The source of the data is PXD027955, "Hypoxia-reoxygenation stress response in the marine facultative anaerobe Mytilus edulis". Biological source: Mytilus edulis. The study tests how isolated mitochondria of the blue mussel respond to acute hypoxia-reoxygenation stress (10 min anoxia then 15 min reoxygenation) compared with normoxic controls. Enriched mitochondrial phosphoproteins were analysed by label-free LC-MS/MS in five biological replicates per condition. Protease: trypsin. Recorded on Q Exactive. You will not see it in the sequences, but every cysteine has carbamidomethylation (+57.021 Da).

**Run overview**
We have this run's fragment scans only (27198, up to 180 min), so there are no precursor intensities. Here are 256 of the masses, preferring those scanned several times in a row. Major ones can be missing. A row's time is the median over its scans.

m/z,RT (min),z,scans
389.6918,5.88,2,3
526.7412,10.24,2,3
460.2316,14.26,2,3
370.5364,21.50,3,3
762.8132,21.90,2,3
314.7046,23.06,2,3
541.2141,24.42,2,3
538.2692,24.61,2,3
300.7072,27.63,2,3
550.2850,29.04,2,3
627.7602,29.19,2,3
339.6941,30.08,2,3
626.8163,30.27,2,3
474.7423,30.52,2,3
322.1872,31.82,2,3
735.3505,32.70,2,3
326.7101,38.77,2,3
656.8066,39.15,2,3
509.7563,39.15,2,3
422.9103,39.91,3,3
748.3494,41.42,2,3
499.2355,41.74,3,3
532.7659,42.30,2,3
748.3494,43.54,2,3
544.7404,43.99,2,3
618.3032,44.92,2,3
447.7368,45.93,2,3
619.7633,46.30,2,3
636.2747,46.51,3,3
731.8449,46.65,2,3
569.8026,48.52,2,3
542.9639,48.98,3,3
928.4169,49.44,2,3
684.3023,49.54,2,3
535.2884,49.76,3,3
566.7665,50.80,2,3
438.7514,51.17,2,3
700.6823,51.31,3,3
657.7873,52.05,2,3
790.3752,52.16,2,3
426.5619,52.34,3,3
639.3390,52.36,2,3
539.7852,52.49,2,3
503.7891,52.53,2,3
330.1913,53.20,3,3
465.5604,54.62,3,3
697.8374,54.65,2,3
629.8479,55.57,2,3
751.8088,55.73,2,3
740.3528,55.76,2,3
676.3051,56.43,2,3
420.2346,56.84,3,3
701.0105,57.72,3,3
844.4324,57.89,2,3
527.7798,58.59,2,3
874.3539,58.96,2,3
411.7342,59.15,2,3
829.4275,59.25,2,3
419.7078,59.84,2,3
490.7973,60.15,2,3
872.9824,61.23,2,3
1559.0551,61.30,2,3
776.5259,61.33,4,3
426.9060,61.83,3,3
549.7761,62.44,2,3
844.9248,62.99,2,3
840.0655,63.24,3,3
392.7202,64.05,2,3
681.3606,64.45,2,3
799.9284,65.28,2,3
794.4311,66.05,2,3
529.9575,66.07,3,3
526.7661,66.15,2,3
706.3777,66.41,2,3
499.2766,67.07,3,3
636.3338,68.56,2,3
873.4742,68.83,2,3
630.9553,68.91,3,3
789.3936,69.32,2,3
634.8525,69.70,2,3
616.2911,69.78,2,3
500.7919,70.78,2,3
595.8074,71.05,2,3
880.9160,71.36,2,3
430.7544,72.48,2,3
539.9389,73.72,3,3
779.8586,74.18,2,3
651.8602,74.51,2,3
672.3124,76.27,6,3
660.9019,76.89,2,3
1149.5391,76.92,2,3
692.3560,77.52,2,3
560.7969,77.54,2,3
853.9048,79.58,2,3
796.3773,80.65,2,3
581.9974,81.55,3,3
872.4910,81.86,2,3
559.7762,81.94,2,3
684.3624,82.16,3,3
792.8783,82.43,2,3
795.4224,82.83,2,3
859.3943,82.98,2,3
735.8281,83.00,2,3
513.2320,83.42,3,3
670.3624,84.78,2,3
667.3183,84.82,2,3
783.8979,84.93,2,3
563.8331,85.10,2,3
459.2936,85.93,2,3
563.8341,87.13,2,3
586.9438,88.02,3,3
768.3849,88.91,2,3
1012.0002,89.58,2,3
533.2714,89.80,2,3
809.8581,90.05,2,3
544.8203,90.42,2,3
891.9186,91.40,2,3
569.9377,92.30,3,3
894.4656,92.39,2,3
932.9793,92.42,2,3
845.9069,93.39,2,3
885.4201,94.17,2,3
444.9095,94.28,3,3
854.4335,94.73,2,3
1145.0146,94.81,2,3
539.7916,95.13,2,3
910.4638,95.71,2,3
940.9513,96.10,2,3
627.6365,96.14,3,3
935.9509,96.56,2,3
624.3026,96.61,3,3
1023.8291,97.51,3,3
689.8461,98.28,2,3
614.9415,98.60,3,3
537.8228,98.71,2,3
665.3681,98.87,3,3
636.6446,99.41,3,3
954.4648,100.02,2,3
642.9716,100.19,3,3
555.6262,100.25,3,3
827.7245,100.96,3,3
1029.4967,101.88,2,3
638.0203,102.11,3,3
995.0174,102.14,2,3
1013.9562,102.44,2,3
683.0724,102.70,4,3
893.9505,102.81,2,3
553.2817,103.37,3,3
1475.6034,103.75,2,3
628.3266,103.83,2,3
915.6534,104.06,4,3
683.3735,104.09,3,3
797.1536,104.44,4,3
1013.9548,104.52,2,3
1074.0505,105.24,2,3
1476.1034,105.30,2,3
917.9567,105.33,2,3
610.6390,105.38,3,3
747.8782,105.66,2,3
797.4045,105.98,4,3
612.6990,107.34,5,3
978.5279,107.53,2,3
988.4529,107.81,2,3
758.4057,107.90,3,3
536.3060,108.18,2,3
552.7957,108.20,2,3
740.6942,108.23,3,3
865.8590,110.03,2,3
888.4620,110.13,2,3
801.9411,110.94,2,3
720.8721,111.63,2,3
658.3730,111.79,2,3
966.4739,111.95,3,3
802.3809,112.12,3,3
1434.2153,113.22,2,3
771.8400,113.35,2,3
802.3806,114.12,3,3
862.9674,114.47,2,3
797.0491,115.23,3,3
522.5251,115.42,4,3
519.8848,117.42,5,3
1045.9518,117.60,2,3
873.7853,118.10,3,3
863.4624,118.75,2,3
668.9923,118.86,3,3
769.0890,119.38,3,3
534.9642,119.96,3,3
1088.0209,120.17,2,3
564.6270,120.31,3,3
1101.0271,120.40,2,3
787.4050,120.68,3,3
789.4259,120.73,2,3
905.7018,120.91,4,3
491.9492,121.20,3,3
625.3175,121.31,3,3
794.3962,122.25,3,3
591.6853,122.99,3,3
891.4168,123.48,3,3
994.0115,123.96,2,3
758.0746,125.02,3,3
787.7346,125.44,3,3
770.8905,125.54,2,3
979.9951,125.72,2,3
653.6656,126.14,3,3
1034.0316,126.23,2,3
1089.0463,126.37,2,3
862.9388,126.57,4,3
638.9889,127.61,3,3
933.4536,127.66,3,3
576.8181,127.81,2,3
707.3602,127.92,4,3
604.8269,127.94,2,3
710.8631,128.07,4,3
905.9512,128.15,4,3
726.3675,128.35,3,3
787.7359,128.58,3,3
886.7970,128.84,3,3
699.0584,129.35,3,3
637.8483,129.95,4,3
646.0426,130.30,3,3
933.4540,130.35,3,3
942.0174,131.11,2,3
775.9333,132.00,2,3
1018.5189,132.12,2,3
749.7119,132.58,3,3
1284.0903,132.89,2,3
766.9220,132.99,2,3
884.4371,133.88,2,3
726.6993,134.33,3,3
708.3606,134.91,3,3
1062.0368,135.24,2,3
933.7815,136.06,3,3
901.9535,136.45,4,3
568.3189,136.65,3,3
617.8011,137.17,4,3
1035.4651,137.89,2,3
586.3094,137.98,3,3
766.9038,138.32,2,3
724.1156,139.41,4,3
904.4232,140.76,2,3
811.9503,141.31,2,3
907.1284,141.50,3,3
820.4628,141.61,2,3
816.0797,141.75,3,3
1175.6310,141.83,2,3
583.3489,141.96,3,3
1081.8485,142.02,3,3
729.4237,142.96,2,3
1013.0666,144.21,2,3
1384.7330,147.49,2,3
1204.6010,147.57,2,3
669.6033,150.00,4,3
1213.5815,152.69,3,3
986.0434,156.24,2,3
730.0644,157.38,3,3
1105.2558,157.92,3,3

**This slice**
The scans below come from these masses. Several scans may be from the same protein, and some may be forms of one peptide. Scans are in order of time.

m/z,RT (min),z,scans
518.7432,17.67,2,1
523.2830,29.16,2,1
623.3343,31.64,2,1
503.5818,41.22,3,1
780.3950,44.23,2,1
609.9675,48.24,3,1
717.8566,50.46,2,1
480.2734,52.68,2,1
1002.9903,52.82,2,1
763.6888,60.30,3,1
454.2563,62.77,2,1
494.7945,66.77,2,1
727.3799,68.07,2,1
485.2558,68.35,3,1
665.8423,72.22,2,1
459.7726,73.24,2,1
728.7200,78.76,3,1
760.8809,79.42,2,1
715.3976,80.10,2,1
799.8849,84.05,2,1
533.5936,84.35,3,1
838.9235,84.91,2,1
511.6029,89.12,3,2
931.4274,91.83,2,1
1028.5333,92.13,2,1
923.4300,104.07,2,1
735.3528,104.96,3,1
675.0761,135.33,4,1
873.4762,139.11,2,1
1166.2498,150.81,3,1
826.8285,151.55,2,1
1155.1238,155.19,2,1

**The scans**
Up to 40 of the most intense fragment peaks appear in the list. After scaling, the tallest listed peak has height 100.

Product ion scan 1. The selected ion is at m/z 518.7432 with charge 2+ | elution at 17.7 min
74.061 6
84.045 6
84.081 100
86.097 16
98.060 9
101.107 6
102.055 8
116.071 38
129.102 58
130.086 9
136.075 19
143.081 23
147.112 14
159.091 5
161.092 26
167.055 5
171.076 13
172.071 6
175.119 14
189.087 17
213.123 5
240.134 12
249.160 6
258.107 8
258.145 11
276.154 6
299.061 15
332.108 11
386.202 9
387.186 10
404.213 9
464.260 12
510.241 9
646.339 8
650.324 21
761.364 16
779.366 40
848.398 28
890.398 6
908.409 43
Candidate: unknown
Seems to contain ions of: KEEGEAFAR [z=2] - 175.119 = y(1); 258.145 = b(2); 387.186 = b(3); 464.260 = y(4); 650.324 = y(6); 779.366 = y(7); 908.409 = y(8)

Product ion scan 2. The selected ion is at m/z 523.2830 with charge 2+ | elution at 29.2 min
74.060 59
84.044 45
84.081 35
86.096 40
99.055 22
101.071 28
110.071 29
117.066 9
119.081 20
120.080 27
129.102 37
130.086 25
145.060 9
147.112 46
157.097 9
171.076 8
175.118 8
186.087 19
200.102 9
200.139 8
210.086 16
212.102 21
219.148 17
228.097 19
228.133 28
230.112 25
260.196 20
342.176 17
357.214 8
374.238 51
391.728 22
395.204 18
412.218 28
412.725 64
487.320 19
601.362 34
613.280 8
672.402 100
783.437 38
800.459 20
Candidate: GSTQANINLK (very high, 99%)
Source protein: Ig-like domain-containing protein (MEDL_45308, A0A8S3TS56)
Assigned peaks: 147.112 = y(1); 260.196 = y(2); 374.238 = y(3); 487.320 = y(4); 601.362 = y(5); 672.402 = y(6); 800.459 = y(7); 145.060 = b(2); 129.102 = y(1)-H2O; 130.086 = y(1)-NH3; 357.214 = y(3)-NH3; 783.437 = y(7)-NH3; 228.097 = b(3)-H2O; 117.066 = a(2); 186.087 = internal AN; 200.102 = internal QA; 200.139 = internal NI-CO; 212.102 = internal TQ-H2O; 228.133 = internal NI; 230.112 = internal TQ; 342.176 = internal NIN; 74.060 = imm T; 84.044 = imm Q-NH3; 84.081 = imm K-NH3; 86.096 = imm L/I; 101.071 = imm Q

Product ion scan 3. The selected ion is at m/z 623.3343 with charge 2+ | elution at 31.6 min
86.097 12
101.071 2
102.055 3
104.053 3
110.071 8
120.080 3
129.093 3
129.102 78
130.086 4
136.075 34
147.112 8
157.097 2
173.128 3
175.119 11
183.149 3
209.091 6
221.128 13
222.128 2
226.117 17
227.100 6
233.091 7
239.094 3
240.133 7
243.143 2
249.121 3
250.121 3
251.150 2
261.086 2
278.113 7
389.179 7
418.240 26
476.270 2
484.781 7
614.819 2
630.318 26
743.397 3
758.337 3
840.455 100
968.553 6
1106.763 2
Candidate: YNKPLPDGSVR (very high, 99%)
Source protein: Nicastrin (MEDL_16307, A0A8S3R3I6)
Assigned peaks: 175.119 = y(1); 418.240 = y(4); 630.318 = y(6); 743.397 = y(7); 840.455 = y(8); 968.553 = y(9); 484.781 = y(9)++; 278.113 = b(2); 476.270 = y(9)-NH3++; 261.086 = b(2)-NH3; 389.179 = b(3)-NH3; 250.121 = a(2); 614.819 = parent-NH3++; 243.143 = internal NK; 86.097 = imm L/I; 136.075 = imm Y

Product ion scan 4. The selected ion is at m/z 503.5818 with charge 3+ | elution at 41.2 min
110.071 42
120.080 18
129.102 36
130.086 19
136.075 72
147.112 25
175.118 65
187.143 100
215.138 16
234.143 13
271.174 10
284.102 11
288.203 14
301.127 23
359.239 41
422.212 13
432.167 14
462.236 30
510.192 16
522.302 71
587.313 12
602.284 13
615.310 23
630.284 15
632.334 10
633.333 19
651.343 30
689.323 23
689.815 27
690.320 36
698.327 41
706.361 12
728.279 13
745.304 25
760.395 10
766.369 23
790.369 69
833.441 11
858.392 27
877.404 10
Candidate: ISREEQDEYAIR (very high, 99%)
Source protein: acetyl-CoA C-acetyltransferase (MEDL_23607, A0A8S3RLH2)
Assigned peaks: 175.118 = y(1); 288.203 = y(2); 359.239 = y(3); 522.302 = y(4); 651.343 = y(5); 766.369 = y(6); 698.327 = y(11)++; 615.310 = b(5); 858.392 = b(7); 271.174 = y(2)-NH3; 633.333 = y(5)-H2O; 877.404 = y(7)-NH3; 689.323 = y(11)-H2O++; 689.815 = y(11)-NH3++; 587.313 = a(5); 136.075 = imm Y; 690.320 = y(11)-NH3++ isotope

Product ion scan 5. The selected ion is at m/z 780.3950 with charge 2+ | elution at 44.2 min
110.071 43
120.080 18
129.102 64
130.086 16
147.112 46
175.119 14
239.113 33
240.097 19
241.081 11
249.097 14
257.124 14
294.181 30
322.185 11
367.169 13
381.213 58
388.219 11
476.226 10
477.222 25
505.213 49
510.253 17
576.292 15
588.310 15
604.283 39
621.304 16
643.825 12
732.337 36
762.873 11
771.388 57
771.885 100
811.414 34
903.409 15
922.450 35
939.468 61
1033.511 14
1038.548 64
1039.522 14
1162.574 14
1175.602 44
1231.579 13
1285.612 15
Candidate: QQQHVQSTLESFK (very high, 99%)
Source protein: SH3 domain-binding glutamic acid-rich protein (MEDL_37818, A0A8S3SSU4)
Assigned peaks: 147.112 = y(1); 294.181 = y(2); 381.213 = y(3); 510.253 = y(4); 811.414 = y(7); 939.468 = y(8); 1038.548 = y(9); 1175.602 = y(10); 588.310 = y(10)++; 257.124 = b(2); 621.304 = b(5); 129.102 = y(1)-H2O; 130.086 = y(1)-NH3; 922.450 = y(8)-NH3; 643.825 = y(11)-NH3++; 239.113 = b(2)-H2O; 240.097 = b(2)-NH3; 367.169 = b(3)-H2O; 505.213 = b(4)-NH3; 604.283 = b(5)-NH3; 732.337 = b(6)-NH3; 1033.511 = b(9)-NH3; 771.388 = parent-H2O++; 771.885 = parent-NH3++; 110.071 = imm H; 120.080 = imm F

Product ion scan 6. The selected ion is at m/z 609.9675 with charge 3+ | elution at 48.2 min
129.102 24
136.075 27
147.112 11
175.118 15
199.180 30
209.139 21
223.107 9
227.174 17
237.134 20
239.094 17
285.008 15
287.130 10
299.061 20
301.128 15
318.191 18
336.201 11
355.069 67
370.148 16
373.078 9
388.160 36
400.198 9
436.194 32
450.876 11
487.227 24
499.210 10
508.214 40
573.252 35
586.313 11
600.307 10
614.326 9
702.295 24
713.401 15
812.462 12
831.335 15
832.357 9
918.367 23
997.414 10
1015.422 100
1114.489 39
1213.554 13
Candidate: LLSYHVVPSEEHTCR selected as M+1 (very high, 99%)
Source protein: TGFBI (MEDL_67312, A0A8S3VGV7)
Assigned peaks: 175.118 = y(1); 436.194 = y(3); 573.252 = y(4); 287.130 = y(4)++; 702.295 = y(5); 831.335 = y(6); 918.367 = y(7); 1015.422 = y(8); 508.214 = y(8)++; 1114.489 = y(9); 1213.554 = y(10); 227.174 = b(2); 614.326 = b(5); 713.401 = b(6); 812.462 = b(7); 997.414 = y(8)-H2O; 499.210 = y(8)-H2O++; 199.180 = a(2); 209.139 = internal HV-CO; 237.134 = internal HV; 301.128 = internal YH; 336.201 = internal HVV; 370.148 = internal SYH-H2O; 388.160 = internal SYH; 400.198 = internal YHV; 487.227 = internal SYHV; 136.075 = imm Y

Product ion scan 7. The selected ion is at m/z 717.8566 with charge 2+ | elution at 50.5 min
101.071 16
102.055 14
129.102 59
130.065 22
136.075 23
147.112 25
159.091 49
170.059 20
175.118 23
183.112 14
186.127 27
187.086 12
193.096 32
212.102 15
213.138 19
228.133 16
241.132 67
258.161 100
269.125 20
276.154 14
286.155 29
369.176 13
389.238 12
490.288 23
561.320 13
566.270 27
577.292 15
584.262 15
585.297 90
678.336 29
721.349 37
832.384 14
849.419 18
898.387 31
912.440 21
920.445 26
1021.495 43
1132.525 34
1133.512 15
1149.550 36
Candidate: WVQTAQCATIEK (very high, 99%)
Source protein: TGFBI (MEDL_67312, A0A8S3VGV7)
Assigned peaks: 147.112 = y(1); 276.154 = y(2); 389.238 = y(3); 490.288 = y(4); 561.320 = y(5); 721.349 = y(6); 849.419 = y(7); 920.445 = y(8); 1021.495 = y(9); 1149.550 = y(10); 286.155 = b(2); 129.102 = y(1)-H2O; 832.384 = y(7)-NH3; 1132.525 = y(10)-NH3; 566.270 = y(10)-H2O++; 258.161 = a(2); 228.133 = internal VQ; 101.071 = imm Q; 102.055 = imm E; 159.091 = imm W

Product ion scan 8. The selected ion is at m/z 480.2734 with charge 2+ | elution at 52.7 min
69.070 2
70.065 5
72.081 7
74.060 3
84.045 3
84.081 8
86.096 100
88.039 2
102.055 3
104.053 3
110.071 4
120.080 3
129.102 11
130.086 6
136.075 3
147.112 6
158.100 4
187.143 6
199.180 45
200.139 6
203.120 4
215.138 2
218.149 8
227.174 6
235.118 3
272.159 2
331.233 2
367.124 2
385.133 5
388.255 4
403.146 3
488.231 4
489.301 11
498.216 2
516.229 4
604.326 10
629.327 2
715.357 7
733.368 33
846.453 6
Candidate: LIEDTGLAK (very high, 99%)
Source protein: TGFBI (MEDL_67312, A0A8S3VGV7)
Assigned peaks: 147.112 = y(1); 218.149 = y(2); 331.233 = y(3); 388.255 = y(4); 489.301 = y(5); 604.326 = y(6); 733.368 = y(7); 846.453 = y(8); 227.174 = b(2); 129.102 = y(1)-H2O; 130.086 = y(1)-NH3; 200.139 = y(2)-H2O; 715.357 = y(7)-H2O; 199.180 = a(2); 272.159 = internal TGL; 403.146 = internal EDTG; 74.060 = imm T; 84.045 = imm E-H2O; 84.081 = imm K-NH3; 86.096 = imm L/I; 88.039 = imm D; 102.055 = imm E

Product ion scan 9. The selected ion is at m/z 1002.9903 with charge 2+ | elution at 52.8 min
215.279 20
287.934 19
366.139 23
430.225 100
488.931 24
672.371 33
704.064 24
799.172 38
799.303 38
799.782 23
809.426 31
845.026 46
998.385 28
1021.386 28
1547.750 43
Candidate: DKDVFMTCVVHNKPADK selected as M+1 (low, 60%)
Source protein: Ig-like domain-containing protein (MEDL_45308, A0A8S3TS56), if the peptide is right
Assigned peaks: 430.225 = y(4); 672.371 = y(6); 809.426 = y(7)

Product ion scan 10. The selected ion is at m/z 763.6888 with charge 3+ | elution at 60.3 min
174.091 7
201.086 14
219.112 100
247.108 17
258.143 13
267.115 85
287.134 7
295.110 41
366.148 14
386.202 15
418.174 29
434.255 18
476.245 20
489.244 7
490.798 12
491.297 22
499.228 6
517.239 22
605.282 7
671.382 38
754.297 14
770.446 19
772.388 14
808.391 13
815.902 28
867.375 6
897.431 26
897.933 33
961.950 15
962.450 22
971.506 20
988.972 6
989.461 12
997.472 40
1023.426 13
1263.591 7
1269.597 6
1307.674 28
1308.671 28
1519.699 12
Candidate: YMAEYSSEEARPGIVENSQK selected as M+1 (high, 90%)
Source protein: YWHAB_Q_Z (MEDL_42393, A0A8S3TGS3)
Assigned peaks: 476.245 = y(4); 605.282 = y(5); 971.506 = y(9); 772.388 = y(14)++; 815.902 = y(15)++; 897.431 = y(16)++; 961.950 = y(17)++; 997.472 = y(18)++; 295.110 = b(2); 366.148 = b(3); 258.143 = y(2)-NH3; 988.972 = y(18)-NH3++; 267.115 = a(2); 897.933 = y(16)++ isotope; 962.450 = y(17)++ isotope

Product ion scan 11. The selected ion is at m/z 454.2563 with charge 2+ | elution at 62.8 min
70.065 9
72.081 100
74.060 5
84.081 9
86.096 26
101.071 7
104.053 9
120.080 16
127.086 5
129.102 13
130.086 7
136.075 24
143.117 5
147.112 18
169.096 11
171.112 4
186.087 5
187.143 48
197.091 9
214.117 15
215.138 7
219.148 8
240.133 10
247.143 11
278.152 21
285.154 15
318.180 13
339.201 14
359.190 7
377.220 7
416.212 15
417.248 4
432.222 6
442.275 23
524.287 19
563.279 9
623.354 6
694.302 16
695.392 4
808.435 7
Candidate: VNAVFVMK (very high, 99%)
Source protein: Malectin-B,Malectin-A,Malectin (MEDL_4312, A0A8S3Q367)
Assigned peaks: 147.112 = y(1); 278.152 = y(2); 377.220 = y(3); 524.287 = y(4); 623.354 = y(5); 808.435 = y(7); 214.117 = b(2); 285.154 = b(3); 129.102 = y(1)-H2O; 130.086 = y(1)-NH3; 197.091 = b(2)-NH3; 143.117 = internal AV-CO; 171.112 = internal AV; 186.087 = internal NA; 219.148 = internal VF-CO; 247.143 = internal VF; 318.180 = internal AVF; 417.248 = internal AVFV; 432.222 = internal NAVF; 72.081 = imm V; 84.081 = imm K-NH3; 104.053 = imm M; 120.080 = imm F

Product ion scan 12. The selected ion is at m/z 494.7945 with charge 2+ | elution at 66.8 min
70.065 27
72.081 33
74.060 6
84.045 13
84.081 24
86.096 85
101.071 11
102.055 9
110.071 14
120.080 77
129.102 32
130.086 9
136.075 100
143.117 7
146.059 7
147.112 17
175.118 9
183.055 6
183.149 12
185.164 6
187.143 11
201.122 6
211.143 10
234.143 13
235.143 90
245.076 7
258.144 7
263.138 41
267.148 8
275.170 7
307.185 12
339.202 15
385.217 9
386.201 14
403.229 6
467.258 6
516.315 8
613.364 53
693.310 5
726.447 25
Candidate: YVLPLQQK (very high, 99%)
Source protein: procollagen-lysine 5-dioxygenase (MEDL_38229, A0A8S3T3L8)
Assigned peaks: 147.112 = y(1); 275.170 = y(2); 403.229 = y(3); 516.315 = y(4); 613.364 = y(5); 307.185 = y(5)++; 726.447 = y(6); 263.138 = b(2); 129.102 = y(1)-H2O; 130.086 = y(1)-NH3; 258.144 = y(2)-NH3; 385.217 = y(3)-H2O; 386.201 = y(3)-NH3; 235.143 = a(2); 183.149 = internal LP-CO; 211.143 = internal LP; 339.202 = internal PLQ; 467.258 = internal PLQQ; 70.065 = imm P; 72.081 = imm V; 84.045 = imm Q-NH3; 84.081 = imm K-NH3; 86.096 = imm L/I; 101.071 = imm Q; 136.075 = imm Y

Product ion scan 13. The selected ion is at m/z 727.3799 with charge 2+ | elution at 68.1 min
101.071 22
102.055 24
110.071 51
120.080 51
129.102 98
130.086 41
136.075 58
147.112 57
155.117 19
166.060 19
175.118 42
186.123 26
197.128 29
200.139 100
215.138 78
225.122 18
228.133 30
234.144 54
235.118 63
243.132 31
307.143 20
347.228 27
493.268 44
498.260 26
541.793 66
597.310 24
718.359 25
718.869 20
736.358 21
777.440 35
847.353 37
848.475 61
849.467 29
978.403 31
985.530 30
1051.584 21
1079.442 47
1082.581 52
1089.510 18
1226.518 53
Candidate: ELEPHATLTDLSK (very high, 99%)
Source protein: PCME (MEDL_7284, A0A8S3QC97)
Assigned peaks: 147.112 = y(1); 234.144 = y(2); 347.228 = y(3); 777.440 = y(7); 848.475 = y(8); 985.530 = y(9); 493.268 = y(9)++; 1082.581 = y(10); 541.793 = y(10)++; 243.132 = b(2); 129.102 = y(1)-H2O; 130.086 = y(1)-NH3; 597.310 = y(11)-H2O++; 225.122 = b(2)-H2O; 1089.510 = b(10)-H2O; 102.055 = a(1); 215.138 = a(2); 718.869 = parent-NH3++; 235.118 = internal PH; 110.071 = imm H

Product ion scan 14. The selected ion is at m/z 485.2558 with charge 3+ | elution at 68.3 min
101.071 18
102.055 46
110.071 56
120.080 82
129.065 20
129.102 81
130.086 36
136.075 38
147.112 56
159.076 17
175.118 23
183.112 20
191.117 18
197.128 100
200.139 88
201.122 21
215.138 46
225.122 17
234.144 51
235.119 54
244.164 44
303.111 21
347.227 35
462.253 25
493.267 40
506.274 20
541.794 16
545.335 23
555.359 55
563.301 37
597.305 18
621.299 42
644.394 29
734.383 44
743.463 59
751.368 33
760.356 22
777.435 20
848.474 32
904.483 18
Same neutral mass as scan 13, in a different charge state and at about the same time. The peaks in common include scan 13's y(1), y(2), y(3), y(7), y(8), y(9)++ and y(10)++.
Candidate: ELEPHATLTDLSK (very high, 99%)
Source protein: PCME (MEDL_7284, A0A8S3QC97)
Assigned peaks: 147.112 = y(1); 234.144 = y(2); 347.227 = y(3); 462.253 = y(4); 563.301 = y(5); 777.435 = y(7); 848.474 = y(8); 493.267 = y(9)++; 541.794 = y(10)++; 129.102 = y(1)-H2O; 130.086 = y(1)-NH3; 597.305 = y(11)-H2O++; 225.122 = b(2)-H2O; 760.356 = b(7)-H2O; 102.055 = a(1); 215.138 = a(2); 110.071 = imm H

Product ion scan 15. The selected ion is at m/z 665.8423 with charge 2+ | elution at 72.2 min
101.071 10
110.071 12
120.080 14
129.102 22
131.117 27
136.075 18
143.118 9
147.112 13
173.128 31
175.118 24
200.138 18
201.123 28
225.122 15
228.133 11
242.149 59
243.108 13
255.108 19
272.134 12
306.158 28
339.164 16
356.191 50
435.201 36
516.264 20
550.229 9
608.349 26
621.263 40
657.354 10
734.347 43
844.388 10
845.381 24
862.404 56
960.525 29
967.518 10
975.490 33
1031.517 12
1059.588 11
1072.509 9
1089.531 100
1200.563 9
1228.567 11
Candidate: IQNIQIADEMR (very high, 99%)
Source protein: Ig-like domain-containing protein (MEDL_45308, A0A8S3TS56)
Assigned peaks: 175.118 = y(1); 306.158 = y(2); 435.201 = y(3); 550.229 = y(4); 621.263 = y(5); 734.347 = y(6); 862.404 = y(7); 975.490 = y(8); 1089.531 = y(9); 242.149 = b(2); 356.191 = b(3); 844.388 = y(7)-H2O; 845.381 = y(7)-NH3; 1072.509 = y(9)-NH3; 1200.563 = y(10)-NH3; 225.122 = b(2)-NH3; 339.164 = b(3)-NH3; 200.138 = internal NI-CO; 228.133 = internal NI; 243.108 = internal QN; 101.071 = imm Q

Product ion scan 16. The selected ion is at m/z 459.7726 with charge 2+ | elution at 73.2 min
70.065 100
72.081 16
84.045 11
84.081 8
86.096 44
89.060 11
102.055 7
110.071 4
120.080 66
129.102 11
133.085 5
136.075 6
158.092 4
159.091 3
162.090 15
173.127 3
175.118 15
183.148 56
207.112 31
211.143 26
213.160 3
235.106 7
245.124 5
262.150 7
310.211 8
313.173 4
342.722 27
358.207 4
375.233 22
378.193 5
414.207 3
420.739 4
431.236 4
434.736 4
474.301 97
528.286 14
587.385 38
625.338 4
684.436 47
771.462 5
Candidate: FSPIVLSR (very high, 99%)
Source protein: PCME (MEDL_7284, A0A8S3QC97)
Assigned peaks: 175.118 = y(1); 262.150 = y(2); 375.233 = y(3); 474.301 = y(4); 587.385 = y(5); 684.436 = y(6); 342.722 = y(6)++; 771.462 = y(7); 235.106 = b(2); 158.092 = y(1)-NH3; 245.124 = y(2)-NH3; 358.207 = y(3)-NH3; 207.112 = a(2); 183.148 = internal PI-CO; 211.143 = internal PI; 213.160 = internal IV; 310.211 = internal PIV; 70.065 = imm P; 72.081 = imm V; 86.096 = imm L/I; 120.080 = imm F

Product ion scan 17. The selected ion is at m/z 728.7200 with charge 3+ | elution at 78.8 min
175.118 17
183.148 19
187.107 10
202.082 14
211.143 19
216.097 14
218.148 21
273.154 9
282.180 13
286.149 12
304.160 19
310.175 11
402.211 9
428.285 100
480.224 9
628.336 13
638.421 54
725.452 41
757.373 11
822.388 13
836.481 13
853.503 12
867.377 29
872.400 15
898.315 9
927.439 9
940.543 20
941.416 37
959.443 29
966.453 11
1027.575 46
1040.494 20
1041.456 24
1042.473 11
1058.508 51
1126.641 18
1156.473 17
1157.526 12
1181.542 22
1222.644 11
Candidate: KSQGNLEDSVVSSQSPLPLAK (very high, 99%)
Source protein: inositol-polyphosphate 5-phosphatase (MEDL_15374, A0A8S3QWF1)
Assigned peaks: 218.148 = y(2); 428.285 = y(4); 638.421 = y(6); 725.452 = y(7); 853.503 = y(8); 940.543 = y(9); 1027.575 = y(10); 1126.641 = y(11); 628.336 = b(6); 757.373 = b(7); 872.400 = b(8); 959.443 = b(9); 480.224 = b(9)++; 1058.508 = b(10); 822.388 = b(16)++; 836.481 = y(8)-NH3; 941.416 = b(9)-H2O; 1040.494 = b(10)-H2O; 183.148 = internal PL-CO; 187.107 = internal SV; 211.143 = internal PL; 216.097 = internal SQ; 282.180 = internal PLA

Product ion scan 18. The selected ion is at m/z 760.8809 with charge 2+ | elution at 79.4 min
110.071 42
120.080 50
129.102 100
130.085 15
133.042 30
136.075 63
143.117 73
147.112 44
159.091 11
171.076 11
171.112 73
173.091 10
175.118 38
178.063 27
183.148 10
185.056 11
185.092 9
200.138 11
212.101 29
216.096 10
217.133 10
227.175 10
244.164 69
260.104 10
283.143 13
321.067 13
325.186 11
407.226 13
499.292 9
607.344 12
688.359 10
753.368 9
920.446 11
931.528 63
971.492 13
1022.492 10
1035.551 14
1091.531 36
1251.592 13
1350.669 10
Candidate: AVVCCPNLSIYPK (very high, 99%)
Source protein: PCME (MEDL_7284, A0A8S3QC97)
Assigned peaks: 147.112 = y(1); 244.164 = y(2); 407.226 = y(3); 607.344 = y(5); 931.528 = y(8); 1251.592 = y(10); 1350.669 = y(11); 171.112 = b(2); 129.102 = y(1)-H2O; 130.085 = y(1)-NH3; 143.117 = a(2); 212.101 = internal PN; 260.104 = internal VC; 321.067 = internal CC; 325.186 = internal PNL; 133.042 = imm C(cam); 136.075 = imm Y

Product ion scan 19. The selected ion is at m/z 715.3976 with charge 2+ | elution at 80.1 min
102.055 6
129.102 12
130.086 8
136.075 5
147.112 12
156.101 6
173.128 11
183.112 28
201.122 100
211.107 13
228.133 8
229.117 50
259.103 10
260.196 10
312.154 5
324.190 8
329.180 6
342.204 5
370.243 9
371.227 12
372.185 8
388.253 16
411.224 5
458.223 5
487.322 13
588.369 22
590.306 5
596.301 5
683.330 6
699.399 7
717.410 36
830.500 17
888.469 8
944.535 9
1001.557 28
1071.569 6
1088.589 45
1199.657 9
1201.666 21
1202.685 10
Candidate: EVLSGNIETVQIK (very high, 99%)
Source protein: inositol-polyphosphate 5-phosphatase (MEDL_15374, A0A8S3QWF1)
Assigned peaks: 147.112 = y(1); 260.196 = y(2); 388.253 = y(3); 487.322 = y(4); 588.369 = y(5); 717.410 = y(6); 830.500 = y(7); 944.535 = y(8); 1001.557 = y(9); 1088.589 = y(10); 1201.666 = y(11); 229.117 = b(2); 342.204 = b(3); 129.102 = y(1)-H2O; 130.086 = y(1)-NH3; 370.243 = y(3)-H2O; 371.227 = y(3)-NH3; 699.399 = y(6)-H2O; 1071.569 = y(10)-NH3; 211.107 = b(2)-H2O; 324.190 = b(3)-H2O; 411.224 = b(4)-H2O; 102.055 = a(1); 201.122 = a(2); 228.133 = internal NI; 259.103 = internal SGN; 329.180 = internal TVQ; 372.185 = internal LSGN; 458.223 = internal NIET

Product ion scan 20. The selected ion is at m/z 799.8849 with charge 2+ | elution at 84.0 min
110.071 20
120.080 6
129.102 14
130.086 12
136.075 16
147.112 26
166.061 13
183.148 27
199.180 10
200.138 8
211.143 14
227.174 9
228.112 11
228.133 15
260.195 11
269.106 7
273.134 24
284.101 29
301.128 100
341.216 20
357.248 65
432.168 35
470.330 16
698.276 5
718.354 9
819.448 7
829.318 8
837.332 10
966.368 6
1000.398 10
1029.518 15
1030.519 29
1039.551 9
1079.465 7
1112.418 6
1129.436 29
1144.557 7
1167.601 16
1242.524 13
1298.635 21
Candidate: YHMSNFGYEIPIK (very high, 99%)
Source protein: Malectin-B,Malectin-A,Malectin (MEDL_4312, A0A8S3Q367)
Assigned peaks: 147.112 = y(1); 260.195 = y(2); 357.248 = y(3); 470.330 = y(4); 1167.601 = y(10); 1298.635 = y(11); 718.354 = y(12)++; 301.128 = b(2); 432.168 = b(3); 837.332 = b(7); 1000.398 = b(8); 1129.436 = b(9); 1242.524 = b(10); 129.102 = y(1)-H2O; 130.086 = y(1)-NH3; 1112.418 = b(9)-NH3; 273.134 = a(2); 183.148 = internal IP-CO; 211.143 = internal IP; 269.106 = internal HM; 110.071 = imm H; 120.080 = imm F; 136.075 = imm Y

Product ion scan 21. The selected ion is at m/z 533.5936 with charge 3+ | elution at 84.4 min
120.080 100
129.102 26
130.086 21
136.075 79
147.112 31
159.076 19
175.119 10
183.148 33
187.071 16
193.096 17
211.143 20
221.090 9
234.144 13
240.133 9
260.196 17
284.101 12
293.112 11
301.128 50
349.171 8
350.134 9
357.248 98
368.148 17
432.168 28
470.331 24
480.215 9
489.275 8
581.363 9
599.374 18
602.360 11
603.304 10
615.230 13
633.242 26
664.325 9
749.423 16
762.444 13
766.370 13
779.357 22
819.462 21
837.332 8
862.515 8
The same neutral mass as scan 20, at another charge and at about the same time. The peaks in common include that scan's b(2), b(3), b(7), y(1), y(2), y(3) and y(4).
Candidate: YHMSNFGYEIPIK (very high, 99%)
Source protein: Malectin-B,Malectin-A,Malectin (MEDL_4312, A0A8S3Q367)
Assigned peaks: 147.112 = y(1); 260.196 = y(2); 357.248 = y(3); 470.331 = y(4); 599.374 = y(5); 762.444 = y(6); 819.462 = y(7); 301.128 = b(2); 432.168 = b(3); 633.242 = b(5); 837.332 = b(7); 129.102 = y(1)-H2O; 130.086 = y(1)-NH3; 581.363 = y(5)-H2O; 615.230 = b(5)-H2O; 183.148 = internal IP-CO; 193.096 = internal GY-CO; 211.143 = internal IP; 221.090 = internal GY; 293.112 = internal YE; 350.134 = internal GYE; 120.080 = imm F; 136.075 = imm Y

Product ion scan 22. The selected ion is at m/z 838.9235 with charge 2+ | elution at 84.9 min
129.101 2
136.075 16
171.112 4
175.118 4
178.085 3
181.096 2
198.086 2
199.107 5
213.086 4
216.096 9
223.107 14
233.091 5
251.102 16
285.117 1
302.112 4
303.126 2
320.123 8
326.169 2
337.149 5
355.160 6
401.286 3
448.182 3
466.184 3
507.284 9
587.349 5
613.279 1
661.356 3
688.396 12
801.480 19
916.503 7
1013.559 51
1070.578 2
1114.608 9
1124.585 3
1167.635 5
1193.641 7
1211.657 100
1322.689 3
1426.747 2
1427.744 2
Candidate: YSSQPTPDITGEIIR (very high, 99%)
Source protein: Ig-like domain-containing protein (MEDL_45308, A0A8S3TS56)
Assigned peaks: 175.118 = y(1); 401.286 = y(3); 587.349 = y(5); 688.396 = y(6); 801.480 = y(7); 916.503 = y(8); 1013.559 = y(9); 507.284 = y(9)++; 1114.608 = y(10); 1211.657 = y(11); 1426.747 = y(13); 251.102 = b(2); 1193.641 = y(11)-H2O; 1322.689 = y(12)-NH3; 661.356 = y(12)-H2O++; 233.091 = b(2)-H2O; 320.123 = b(3)-H2O; 448.182 = b(4)-H2O; 223.107 = a(2); 171.112 = internal PT-CO; 181.096 = internal PT-H2O; 198.086 = internal SQ-H2O; 199.107 = internal PT; 213.086 = internal PD; 216.096 = internal SQ; 285.117 = internal SSQ-H2O; 303.126 = internal SSQ; 326.169 = internal PDI; 613.279 = internal PDITGE; 136.075 = imm Y; 1427.744 = y(13) isotope

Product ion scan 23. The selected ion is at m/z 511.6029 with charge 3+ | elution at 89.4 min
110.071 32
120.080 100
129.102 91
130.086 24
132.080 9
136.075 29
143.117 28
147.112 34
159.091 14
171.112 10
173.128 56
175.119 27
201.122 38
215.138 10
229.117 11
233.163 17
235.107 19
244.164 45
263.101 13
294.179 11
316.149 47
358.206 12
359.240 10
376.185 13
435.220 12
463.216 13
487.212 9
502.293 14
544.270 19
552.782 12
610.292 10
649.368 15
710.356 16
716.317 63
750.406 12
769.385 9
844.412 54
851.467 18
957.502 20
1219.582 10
Candidate: ISLDFIKGDADNPK (very high, 99%)
Source protein: Malectin-B,Malectin-A,Malectin (MEDL_4312, A0A8S3Q367)
Assigned peaks: 147.112 = y(1); 244.164 = y(2); 358.206 = y(3); 544.270 = y(5); 716.317 = y(7); 844.412 = y(8); 957.502 = y(9); 552.782 = y(10)++; 1219.582 = y(11); 610.292 = y(11)++; 710.356 = y(13)++; 201.122 = b(2); 129.102 = y(1)-H2O; 130.086 = y(1)-NH3; 173.128 = a(2); 229.117 = internal LD; 235.107 = internal DF-CO; 263.101 = internal DF; 316.149 = internal SLD; 376.185 = internal LDF; 463.216 = internal SLDF; 120.080 = imm F

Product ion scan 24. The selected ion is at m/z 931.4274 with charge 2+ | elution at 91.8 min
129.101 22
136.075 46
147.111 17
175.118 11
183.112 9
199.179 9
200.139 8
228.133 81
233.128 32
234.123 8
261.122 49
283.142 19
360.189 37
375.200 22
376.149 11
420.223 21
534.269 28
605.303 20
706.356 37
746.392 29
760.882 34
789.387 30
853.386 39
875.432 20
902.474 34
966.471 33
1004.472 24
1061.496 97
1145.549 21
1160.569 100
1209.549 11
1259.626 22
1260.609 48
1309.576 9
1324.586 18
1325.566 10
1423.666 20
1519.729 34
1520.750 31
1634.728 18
Candidate: INFYDNELM[Oxidation]TANCIK (very high, 99%)
Source protein: TGFBI (MEDL_67312, A0A8S3VGV7)
Assigned peaks: 147.111 = y(1); 420.223 = y(3); 534.269 = y(4); 605.303 = y(5); 706.356 = y(6); 853.386 = y(7); 966.471 = y(8); 1209.549 = y(10); 1324.586 = y(11); 1634.728 = y(13); 228.133 = b(2); 375.200 = b(3); 129.101 = y(1)-H2O; 789.387 = y(7)-CH4SO; 902.474 = y(8)-CH4SO; 1145.549 = y(10)-CH4SO; 200.139 = a(2); 136.075 = imm Y
Probably co-isolated: ILDPYVVGEEHYTVAR [z=2] - 175.118 = y(1); 746.392 = y(6); 875.432 = y(7); 1004.472 = y(8); 1061.496 = y(9); 1160.569 = y(10); 1259.626 = y(11)

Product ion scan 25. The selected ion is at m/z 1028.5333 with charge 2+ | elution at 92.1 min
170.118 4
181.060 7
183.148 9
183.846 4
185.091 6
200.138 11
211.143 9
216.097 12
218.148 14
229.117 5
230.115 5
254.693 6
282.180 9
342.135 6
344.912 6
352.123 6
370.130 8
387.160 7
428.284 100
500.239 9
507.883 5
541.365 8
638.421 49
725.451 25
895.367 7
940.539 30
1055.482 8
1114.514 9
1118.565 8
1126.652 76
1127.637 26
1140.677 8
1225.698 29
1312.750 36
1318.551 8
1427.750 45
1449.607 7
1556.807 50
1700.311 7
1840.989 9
Against scan 17, this peptide measures about 128.09 Da lighter. Shared peaks include that scan's y(2), y(4), y(6), y(7), y(9) and y(11). Shifted by that mass: scan 17's b(6) to 500.239 (b(5) here).
Candidate: SQGNLEDSVVSSQSPLPLAK (very high, 99%)
Source protein: inositol-polyphosphate 5-phosphatase (MEDL_15374, A0A8S3QWF1)
Assigned peaks: 218.148 = y(2); 428.284 = y(4); 541.365 = y(5); 638.421 = y(6); 725.451 = y(7); 940.539 = y(9); 1126.652 = y(11); 1225.698 = y(12); 1312.750 = y(13); 1427.750 = y(14); 1556.807 = y(15); 1840.989 = y(18); 216.097 = b(2); 387.160 = b(4); 500.239 = b(5); 200.138 = y(2)-H2O; 370.130 = b(4)-NH3; 183.148 = internal PL-CO; 185.091 = internal SP; 211.143 = internal PL; 282.180 = internal PLA

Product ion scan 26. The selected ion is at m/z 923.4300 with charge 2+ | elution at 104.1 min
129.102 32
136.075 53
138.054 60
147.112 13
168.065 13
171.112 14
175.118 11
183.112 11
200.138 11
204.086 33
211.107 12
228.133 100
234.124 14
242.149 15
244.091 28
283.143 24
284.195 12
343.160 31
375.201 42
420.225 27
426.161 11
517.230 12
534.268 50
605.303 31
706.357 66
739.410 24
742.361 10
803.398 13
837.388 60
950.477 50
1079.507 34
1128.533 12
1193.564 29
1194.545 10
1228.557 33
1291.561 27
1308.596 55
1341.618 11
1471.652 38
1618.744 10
Against scan 24, the neutral mass is about 15.99 Da lighter. The peaks in common include scan 24's b(2), b(3), y(1), y(3), y(4), y(5) and y(6). Shifted by that mass: scan 24's y(7) to 837.388, y(8) to 950.477, y(10) to 1193.564, y(11) to 1308.596.
Candidate: INFYDNELMTANCIK (very high, 99%)
Source protein: TGFBI (MEDL_67312, A0A8S3VGV7)
Assigned peaks: 147.112 = y(1); 420.225 = y(3); 534.268 = y(4); 605.303 = y(5); 706.357 = y(6); 837.388 = y(7); 950.477 = y(8); 1079.507 = y(9); 1193.564 = y(10); 1308.596 = y(11); 1471.652 = y(12); 228.133 = b(2); 375.201 = b(3); 129.102 = y(1)-H2O; 1291.561 = y(11)-NH3; 211.107 = b(2)-NH3; 200.138 = a(2); 244.091 = internal NE; 426.161 = internal FYD; 136.075 = imm Y

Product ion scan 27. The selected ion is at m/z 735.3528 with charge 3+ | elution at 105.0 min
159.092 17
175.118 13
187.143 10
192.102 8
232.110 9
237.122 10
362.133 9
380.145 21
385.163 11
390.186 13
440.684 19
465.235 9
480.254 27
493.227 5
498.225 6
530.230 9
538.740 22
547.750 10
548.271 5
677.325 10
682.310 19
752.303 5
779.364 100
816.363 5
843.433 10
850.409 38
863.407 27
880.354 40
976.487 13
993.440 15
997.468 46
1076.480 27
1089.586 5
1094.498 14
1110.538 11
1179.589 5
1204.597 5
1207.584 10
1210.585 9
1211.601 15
Candidate: M[Oxidation]FRDEGQLTLFAPSDSAFR (very high, 99%)
Source protein: TGFBI (MEDL_67312, A0A8S3VGV7)
Assigned peaks: 175.118 = y(1); 480.254 = y(4); 682.310 = y(6); 779.364 = y(7); 390.186 = y(7)++; 850.409 = y(8); 997.468 = y(9); 1110.538 = y(10); 1211.601 = y(11); 752.303 = b(6); 880.354 = b(7); 440.684 = b(7)++; 993.440 = b(8); 1094.498 = b(9); 547.750 = b(9)++; 1207.584 = b(10); 816.363 = b(7)-CH4SO; 1076.480 = b(9)-H2O; 538.740 = b(9)-H2O++

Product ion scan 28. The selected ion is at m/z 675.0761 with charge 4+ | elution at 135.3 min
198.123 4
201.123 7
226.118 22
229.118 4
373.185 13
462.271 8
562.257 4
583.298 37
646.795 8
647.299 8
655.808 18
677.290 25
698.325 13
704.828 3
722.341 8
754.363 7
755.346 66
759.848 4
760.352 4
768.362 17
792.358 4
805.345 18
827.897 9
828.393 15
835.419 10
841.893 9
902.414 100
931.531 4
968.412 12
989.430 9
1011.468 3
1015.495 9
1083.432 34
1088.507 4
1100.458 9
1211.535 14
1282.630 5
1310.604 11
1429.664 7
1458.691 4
Candidate: RFEEDQYDKVPQFIFGDFNFR (very high, 99%)
Source protein: inositol-polyphosphate 5-phosphatase (MEDL_15374, A0A8S3QWF1)
Assigned peaks: 583.298 = y(4); 698.325 = y(5); 755.346 = y(6); 902.414 = y(7); 1015.495 = y(8); 562.257 = b(4); 677.290 = b(5); 805.345 = b(6); 968.412 = b(7); 1083.432 = b(8); 1211.535 = b(9); 1310.604 = b(10); 655.808 = b(10)++; 768.362 = b(12)++; 841.893 = b(13)++; 646.795 = b(10)-H2O++; 647.299 = b(10)-NH3++; 759.848 = b(12)-NH3++; 198.123 = internal PQ-CO; 226.118 = internal PQ; 373.185 = internal PQF; 760.352 = b(12)-NH3++ isotope

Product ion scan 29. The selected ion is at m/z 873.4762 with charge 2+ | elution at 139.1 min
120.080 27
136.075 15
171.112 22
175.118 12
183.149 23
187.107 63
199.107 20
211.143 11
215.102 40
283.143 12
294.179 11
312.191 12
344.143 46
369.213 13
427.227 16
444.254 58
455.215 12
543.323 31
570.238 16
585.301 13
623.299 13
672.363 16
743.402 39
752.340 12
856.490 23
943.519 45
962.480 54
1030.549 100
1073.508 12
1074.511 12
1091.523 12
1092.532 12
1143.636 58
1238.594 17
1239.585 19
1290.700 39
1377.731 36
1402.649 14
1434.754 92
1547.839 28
Candidate: TPIGSFLSSLAEVPATR (very high, 99%)
Source protein: acetyl-CoA C-acetyltransferase (MEDL_23607, A0A8S3RLH2)
Assigned peaks: 175.118 = y(1); 444.254 = y(4); 543.323 = y(5); 672.363 = y(6); 743.402 = y(7); 856.490 = y(8); 943.519 = y(9); 1030.549 = y(10); 1143.636 = y(11); 1290.700 = y(12); 1377.731 = y(13); 1434.754 = y(14); 1547.839 = y(15); 199.107 = b(2); 312.191 = b(3); 369.213 = b(4); 427.227 = y(4)-NH3; 294.179 = b(3)-H2O; 585.301 = b(6)-H2O; 171.112 = a(2); 183.149 = internal PI-CO; 211.143 = internal PI; 120.080 = imm F
Probably co-isolated: DVEYFEPLEDDFVK [z=2] - 215.102 = b(2); 344.143 = b(3); 623.299 = y(5); 752.340 = y(6); 962.480 = y(8); 1091.523 = y(9); 1238.594 = y(10)

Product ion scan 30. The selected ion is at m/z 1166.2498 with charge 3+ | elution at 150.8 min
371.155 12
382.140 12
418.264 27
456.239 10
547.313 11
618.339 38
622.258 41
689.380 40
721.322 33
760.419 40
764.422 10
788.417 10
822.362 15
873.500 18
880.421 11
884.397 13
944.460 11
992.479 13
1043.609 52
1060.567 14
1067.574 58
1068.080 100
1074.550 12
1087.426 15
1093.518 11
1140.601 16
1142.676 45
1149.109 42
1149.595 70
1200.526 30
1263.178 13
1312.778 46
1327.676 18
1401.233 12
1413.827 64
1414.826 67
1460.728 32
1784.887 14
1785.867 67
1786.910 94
Candidate: LDSFSM[Oxidation]FENIYPSADNHVTGIVGLLAAAEALSK (high, 90%)
Source protein: Nicastrin (MEDL_16307, A0A8S3R3I6)
Assigned peaks: 418.264 = y(4); 547.313 = y(5); 618.339 = y(6); 689.380 = y(7); 760.419 = y(8); 873.500 = y(9); 1043.609 = y(11); 1142.676 = y(12); 1312.778 = y(14); 1413.827 = y(15); 1067.574 = y(22)++; 1149.109 = y(23)++; 1087.426 = b(9); 1200.526 = b(10); 1140.601 = y(23)-NH3++; 371.155 = internal PSAD; 382.140 = internal FSM[Oxidation]; 622.258 = internal PSADNH; 1068.080 = y(22)++ isotope; 1414.826 = y(15) isotope

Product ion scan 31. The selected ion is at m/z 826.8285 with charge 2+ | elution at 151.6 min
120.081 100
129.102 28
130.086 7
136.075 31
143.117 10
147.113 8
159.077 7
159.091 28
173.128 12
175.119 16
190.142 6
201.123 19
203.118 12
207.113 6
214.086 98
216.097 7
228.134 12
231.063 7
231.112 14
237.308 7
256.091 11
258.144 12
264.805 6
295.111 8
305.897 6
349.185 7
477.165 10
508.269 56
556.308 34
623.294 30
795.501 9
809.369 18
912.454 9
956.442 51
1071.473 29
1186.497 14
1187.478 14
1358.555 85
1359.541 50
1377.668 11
Candidate: FM[Oxidation]GDDDFWDWFR (very high, 99%)
Source protein: a variant or close relative of TGFBI (MEDL_67312, A0A8S3VGV7)
Assigned peaks: 175.119 = y(1); 508.269 = y(3); 623.294 = y(4); 809.369 = y(5); 956.442 = y(6); 1071.473 = y(7); 1186.497 = y(8); 1358.555 = y(10); 295.111 = b(2); 231.112 = b(2)-CH4SO; 231.063 = internal DD; 120.081 = imm F; 159.091 = imm W

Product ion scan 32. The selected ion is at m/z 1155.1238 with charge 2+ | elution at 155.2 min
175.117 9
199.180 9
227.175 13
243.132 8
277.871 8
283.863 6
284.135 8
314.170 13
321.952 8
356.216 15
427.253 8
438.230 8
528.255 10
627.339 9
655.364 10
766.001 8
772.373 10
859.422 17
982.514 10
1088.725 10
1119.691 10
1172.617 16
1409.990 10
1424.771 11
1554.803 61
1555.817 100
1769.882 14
Candidate: IIEALDVPWVSLLSLDSFYK selected as M+1 (high, 90%)
Source protein: Uridine kinase (MEDL_8648, A0A8S3Q9B0)
Assigned peaks: 772.373 = y(6); 859.422 = y(7); 1172.617 = y(10); 1554.803 = y(13); 227.175 = b(2); 356.216 = b(3); 427.253 = b(4); 655.364 = b(6); 627.339 = y(11)-H2O++; 199.180 = a(2); 243.132 = internal IE; 314.170 = internal IEA; 1555.817 = y(13) isotope

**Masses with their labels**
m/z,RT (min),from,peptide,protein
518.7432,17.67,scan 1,no label,-
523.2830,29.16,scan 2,GSTQANINLK,Ig-like domain-containing protein (A0A8S3TS56)
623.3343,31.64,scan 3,YNKPLPDGSVR,Nicastrin (A0A8S3R3I6)
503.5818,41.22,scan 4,ISREEQDEYAIR,acetyl-CoA C-acetyltransferase (A0A8S3RLH2)
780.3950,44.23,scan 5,QQQHVQSTLESFK,SH3 domain-binding glutamic acid-rich protein (A0A8S3SSU4)
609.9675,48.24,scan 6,LLSYHVVPSEEHTCR selected as M+1,TGFBI (A0A8S3VGV7)
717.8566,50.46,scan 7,WVQTAQCATIEK,TGFBI (A0A8S3VGV7)
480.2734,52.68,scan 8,LIEDTGLAK,TGFBI (A0A8S3VGV7)
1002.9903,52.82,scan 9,DKDVFMTCVVHNKPADK selected as M+1 (uncertain),"Ig-like domain-containing protein (A0A8S3TS56), if the peptide is right"
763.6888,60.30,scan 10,YMAEYSSEEARPGIVENSQK selected as M+1,YWHAB_Q_Z (A0A8S3TGS3)
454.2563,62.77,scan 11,VNAVFVMK,"Malectin-B,Malectin-A,Malectin (A0A8S3Q367)"
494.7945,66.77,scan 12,YVLPLQQK,procollagen-lysine 5-dioxygenase (A0A8S3T3L8)
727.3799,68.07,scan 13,ELEPHATLTDLSK,PCME (A0A8S3QC97)
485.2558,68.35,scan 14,ELEPHATLTDLSK,PCME (A0A8S3QC97)
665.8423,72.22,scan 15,IQNIQIADEMR,Ig-like domain-containing protein (A0A8S3TS56)
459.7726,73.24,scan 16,FSPIVLSR,PCME (A0A8S3QC97)
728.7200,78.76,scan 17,KSQGNLEDSVVSSQSPLPLAK,inositol-polyphosphate 5-phosphatase (A0A8S3QWF1)
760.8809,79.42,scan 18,AVVCCPNLSIYPK,PCME (A0A8S3QC97)
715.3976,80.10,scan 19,EVLSGNIETVQIK,inositol-polyphosphate 5-phosphatase (A0A8S3QWF1)
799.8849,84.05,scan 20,YHMSNFGYEIPIK,"Malectin-B,Malectin-A,Malectin (A0A8S3Q367)"
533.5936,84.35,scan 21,YHMSNFGYEIPIK,"Malectin-B,Malectin-A,Malectin (A0A8S3Q367)"
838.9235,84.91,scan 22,YSSQPTPDITGEIIR,Ig-like domain-containing protein (A0A8S3TS56)
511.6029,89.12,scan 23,ISLDFIKGDADNPK,"Malectin-B,Malectin-A,Malectin (A0A8S3Q367)"
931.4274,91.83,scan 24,INFYDNELM[Oxidation]TANCIK,TGFBI (A0A8S3VGV7)
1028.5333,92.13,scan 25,SQGNLEDSVVSSQSPLPLAK,inositol-polyphosphate 5-phosphatase (A0A8S3QWF1)
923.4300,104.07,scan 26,INFYDNELMTANCIK,TGFBI (A0A8S3VGV7)
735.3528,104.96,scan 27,M[Oxidation]FRDEGQLTLFAPSDSAFR,TGFBI (A0A8S3VGV7)
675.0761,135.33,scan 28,RFEEDQYDKVPQFIFGDFNFR,inositol-polyphosphate 5-phosphatase (A0A8S3QWF1)
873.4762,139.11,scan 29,TPIGSFLSSLAEVPATR,acetyl-CoA C-acetyltransferase (A0A8S3RLH2)
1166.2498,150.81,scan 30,LDSFSM[Oxidation]FENIYPSADNHVTGIVGLLAAAEALSK,Nicastrin (A0A8S3R3I6)
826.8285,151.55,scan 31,FM[Oxidation]GDDDFWDWFR,a variant or close relative of TGFBI (A0A8S3VGV7)
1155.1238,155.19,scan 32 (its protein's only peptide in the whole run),IIEALDVPWVSLLSLDSFYK selected as M+1,Uridine kinase (A0A8S3Q9B0) (rests on one peptide)

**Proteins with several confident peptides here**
- Scans 2, 15 and 22: 3 peptides of Ig-like domain-containing protein (MEDL_45308, A0A8S3TS56). These scans cover residues 103-113 and 314-338 of its 365 residues. Scan 9 may belong here too.
- Scans 3 and 30: 2 peptides of Nicastrin (MEDL_16307, A0A8S3R3I6). These scans cover residues 193-203 and 249-281 of its 682 residues.
- Scans 4 and 29: 2 peptides of acetyl-CoA C-acetyltransferase (MEDL_23607, A0A8S3RLH2). These scans cover residues 34-50 and 190-201 of its 410 residues.
- Scans 6, 7, 8, 24, 26, 27 and 31: 6 peptides of TGFBI (MEDL_67312, A0A8S3VGV7) or of its close relatives.
- Scans 11, 20, 21 and 23: 3 peptides of Malectin-B,Malectin-A,Malectin (MEDL_4312, A0A8S3Q367). These scans cover residues 99-111 and 188-209 of its 288 residues.
- Scans 13, 14, 16 and 18: 3 peptides of PCME (MEDL_7284, A0A8S3QC97). These scans cover residues 181-193, 391-403 and 448-455 of its 547 residues.
- Scans 17, 19, 25 and 28: 4 peptides of inositol-polyphosphate 5-phosphatase (MEDL_15374, A0A8S3QWF1). These scans cover residues 130-142, 265-285 and 442-462 of its 683 residues.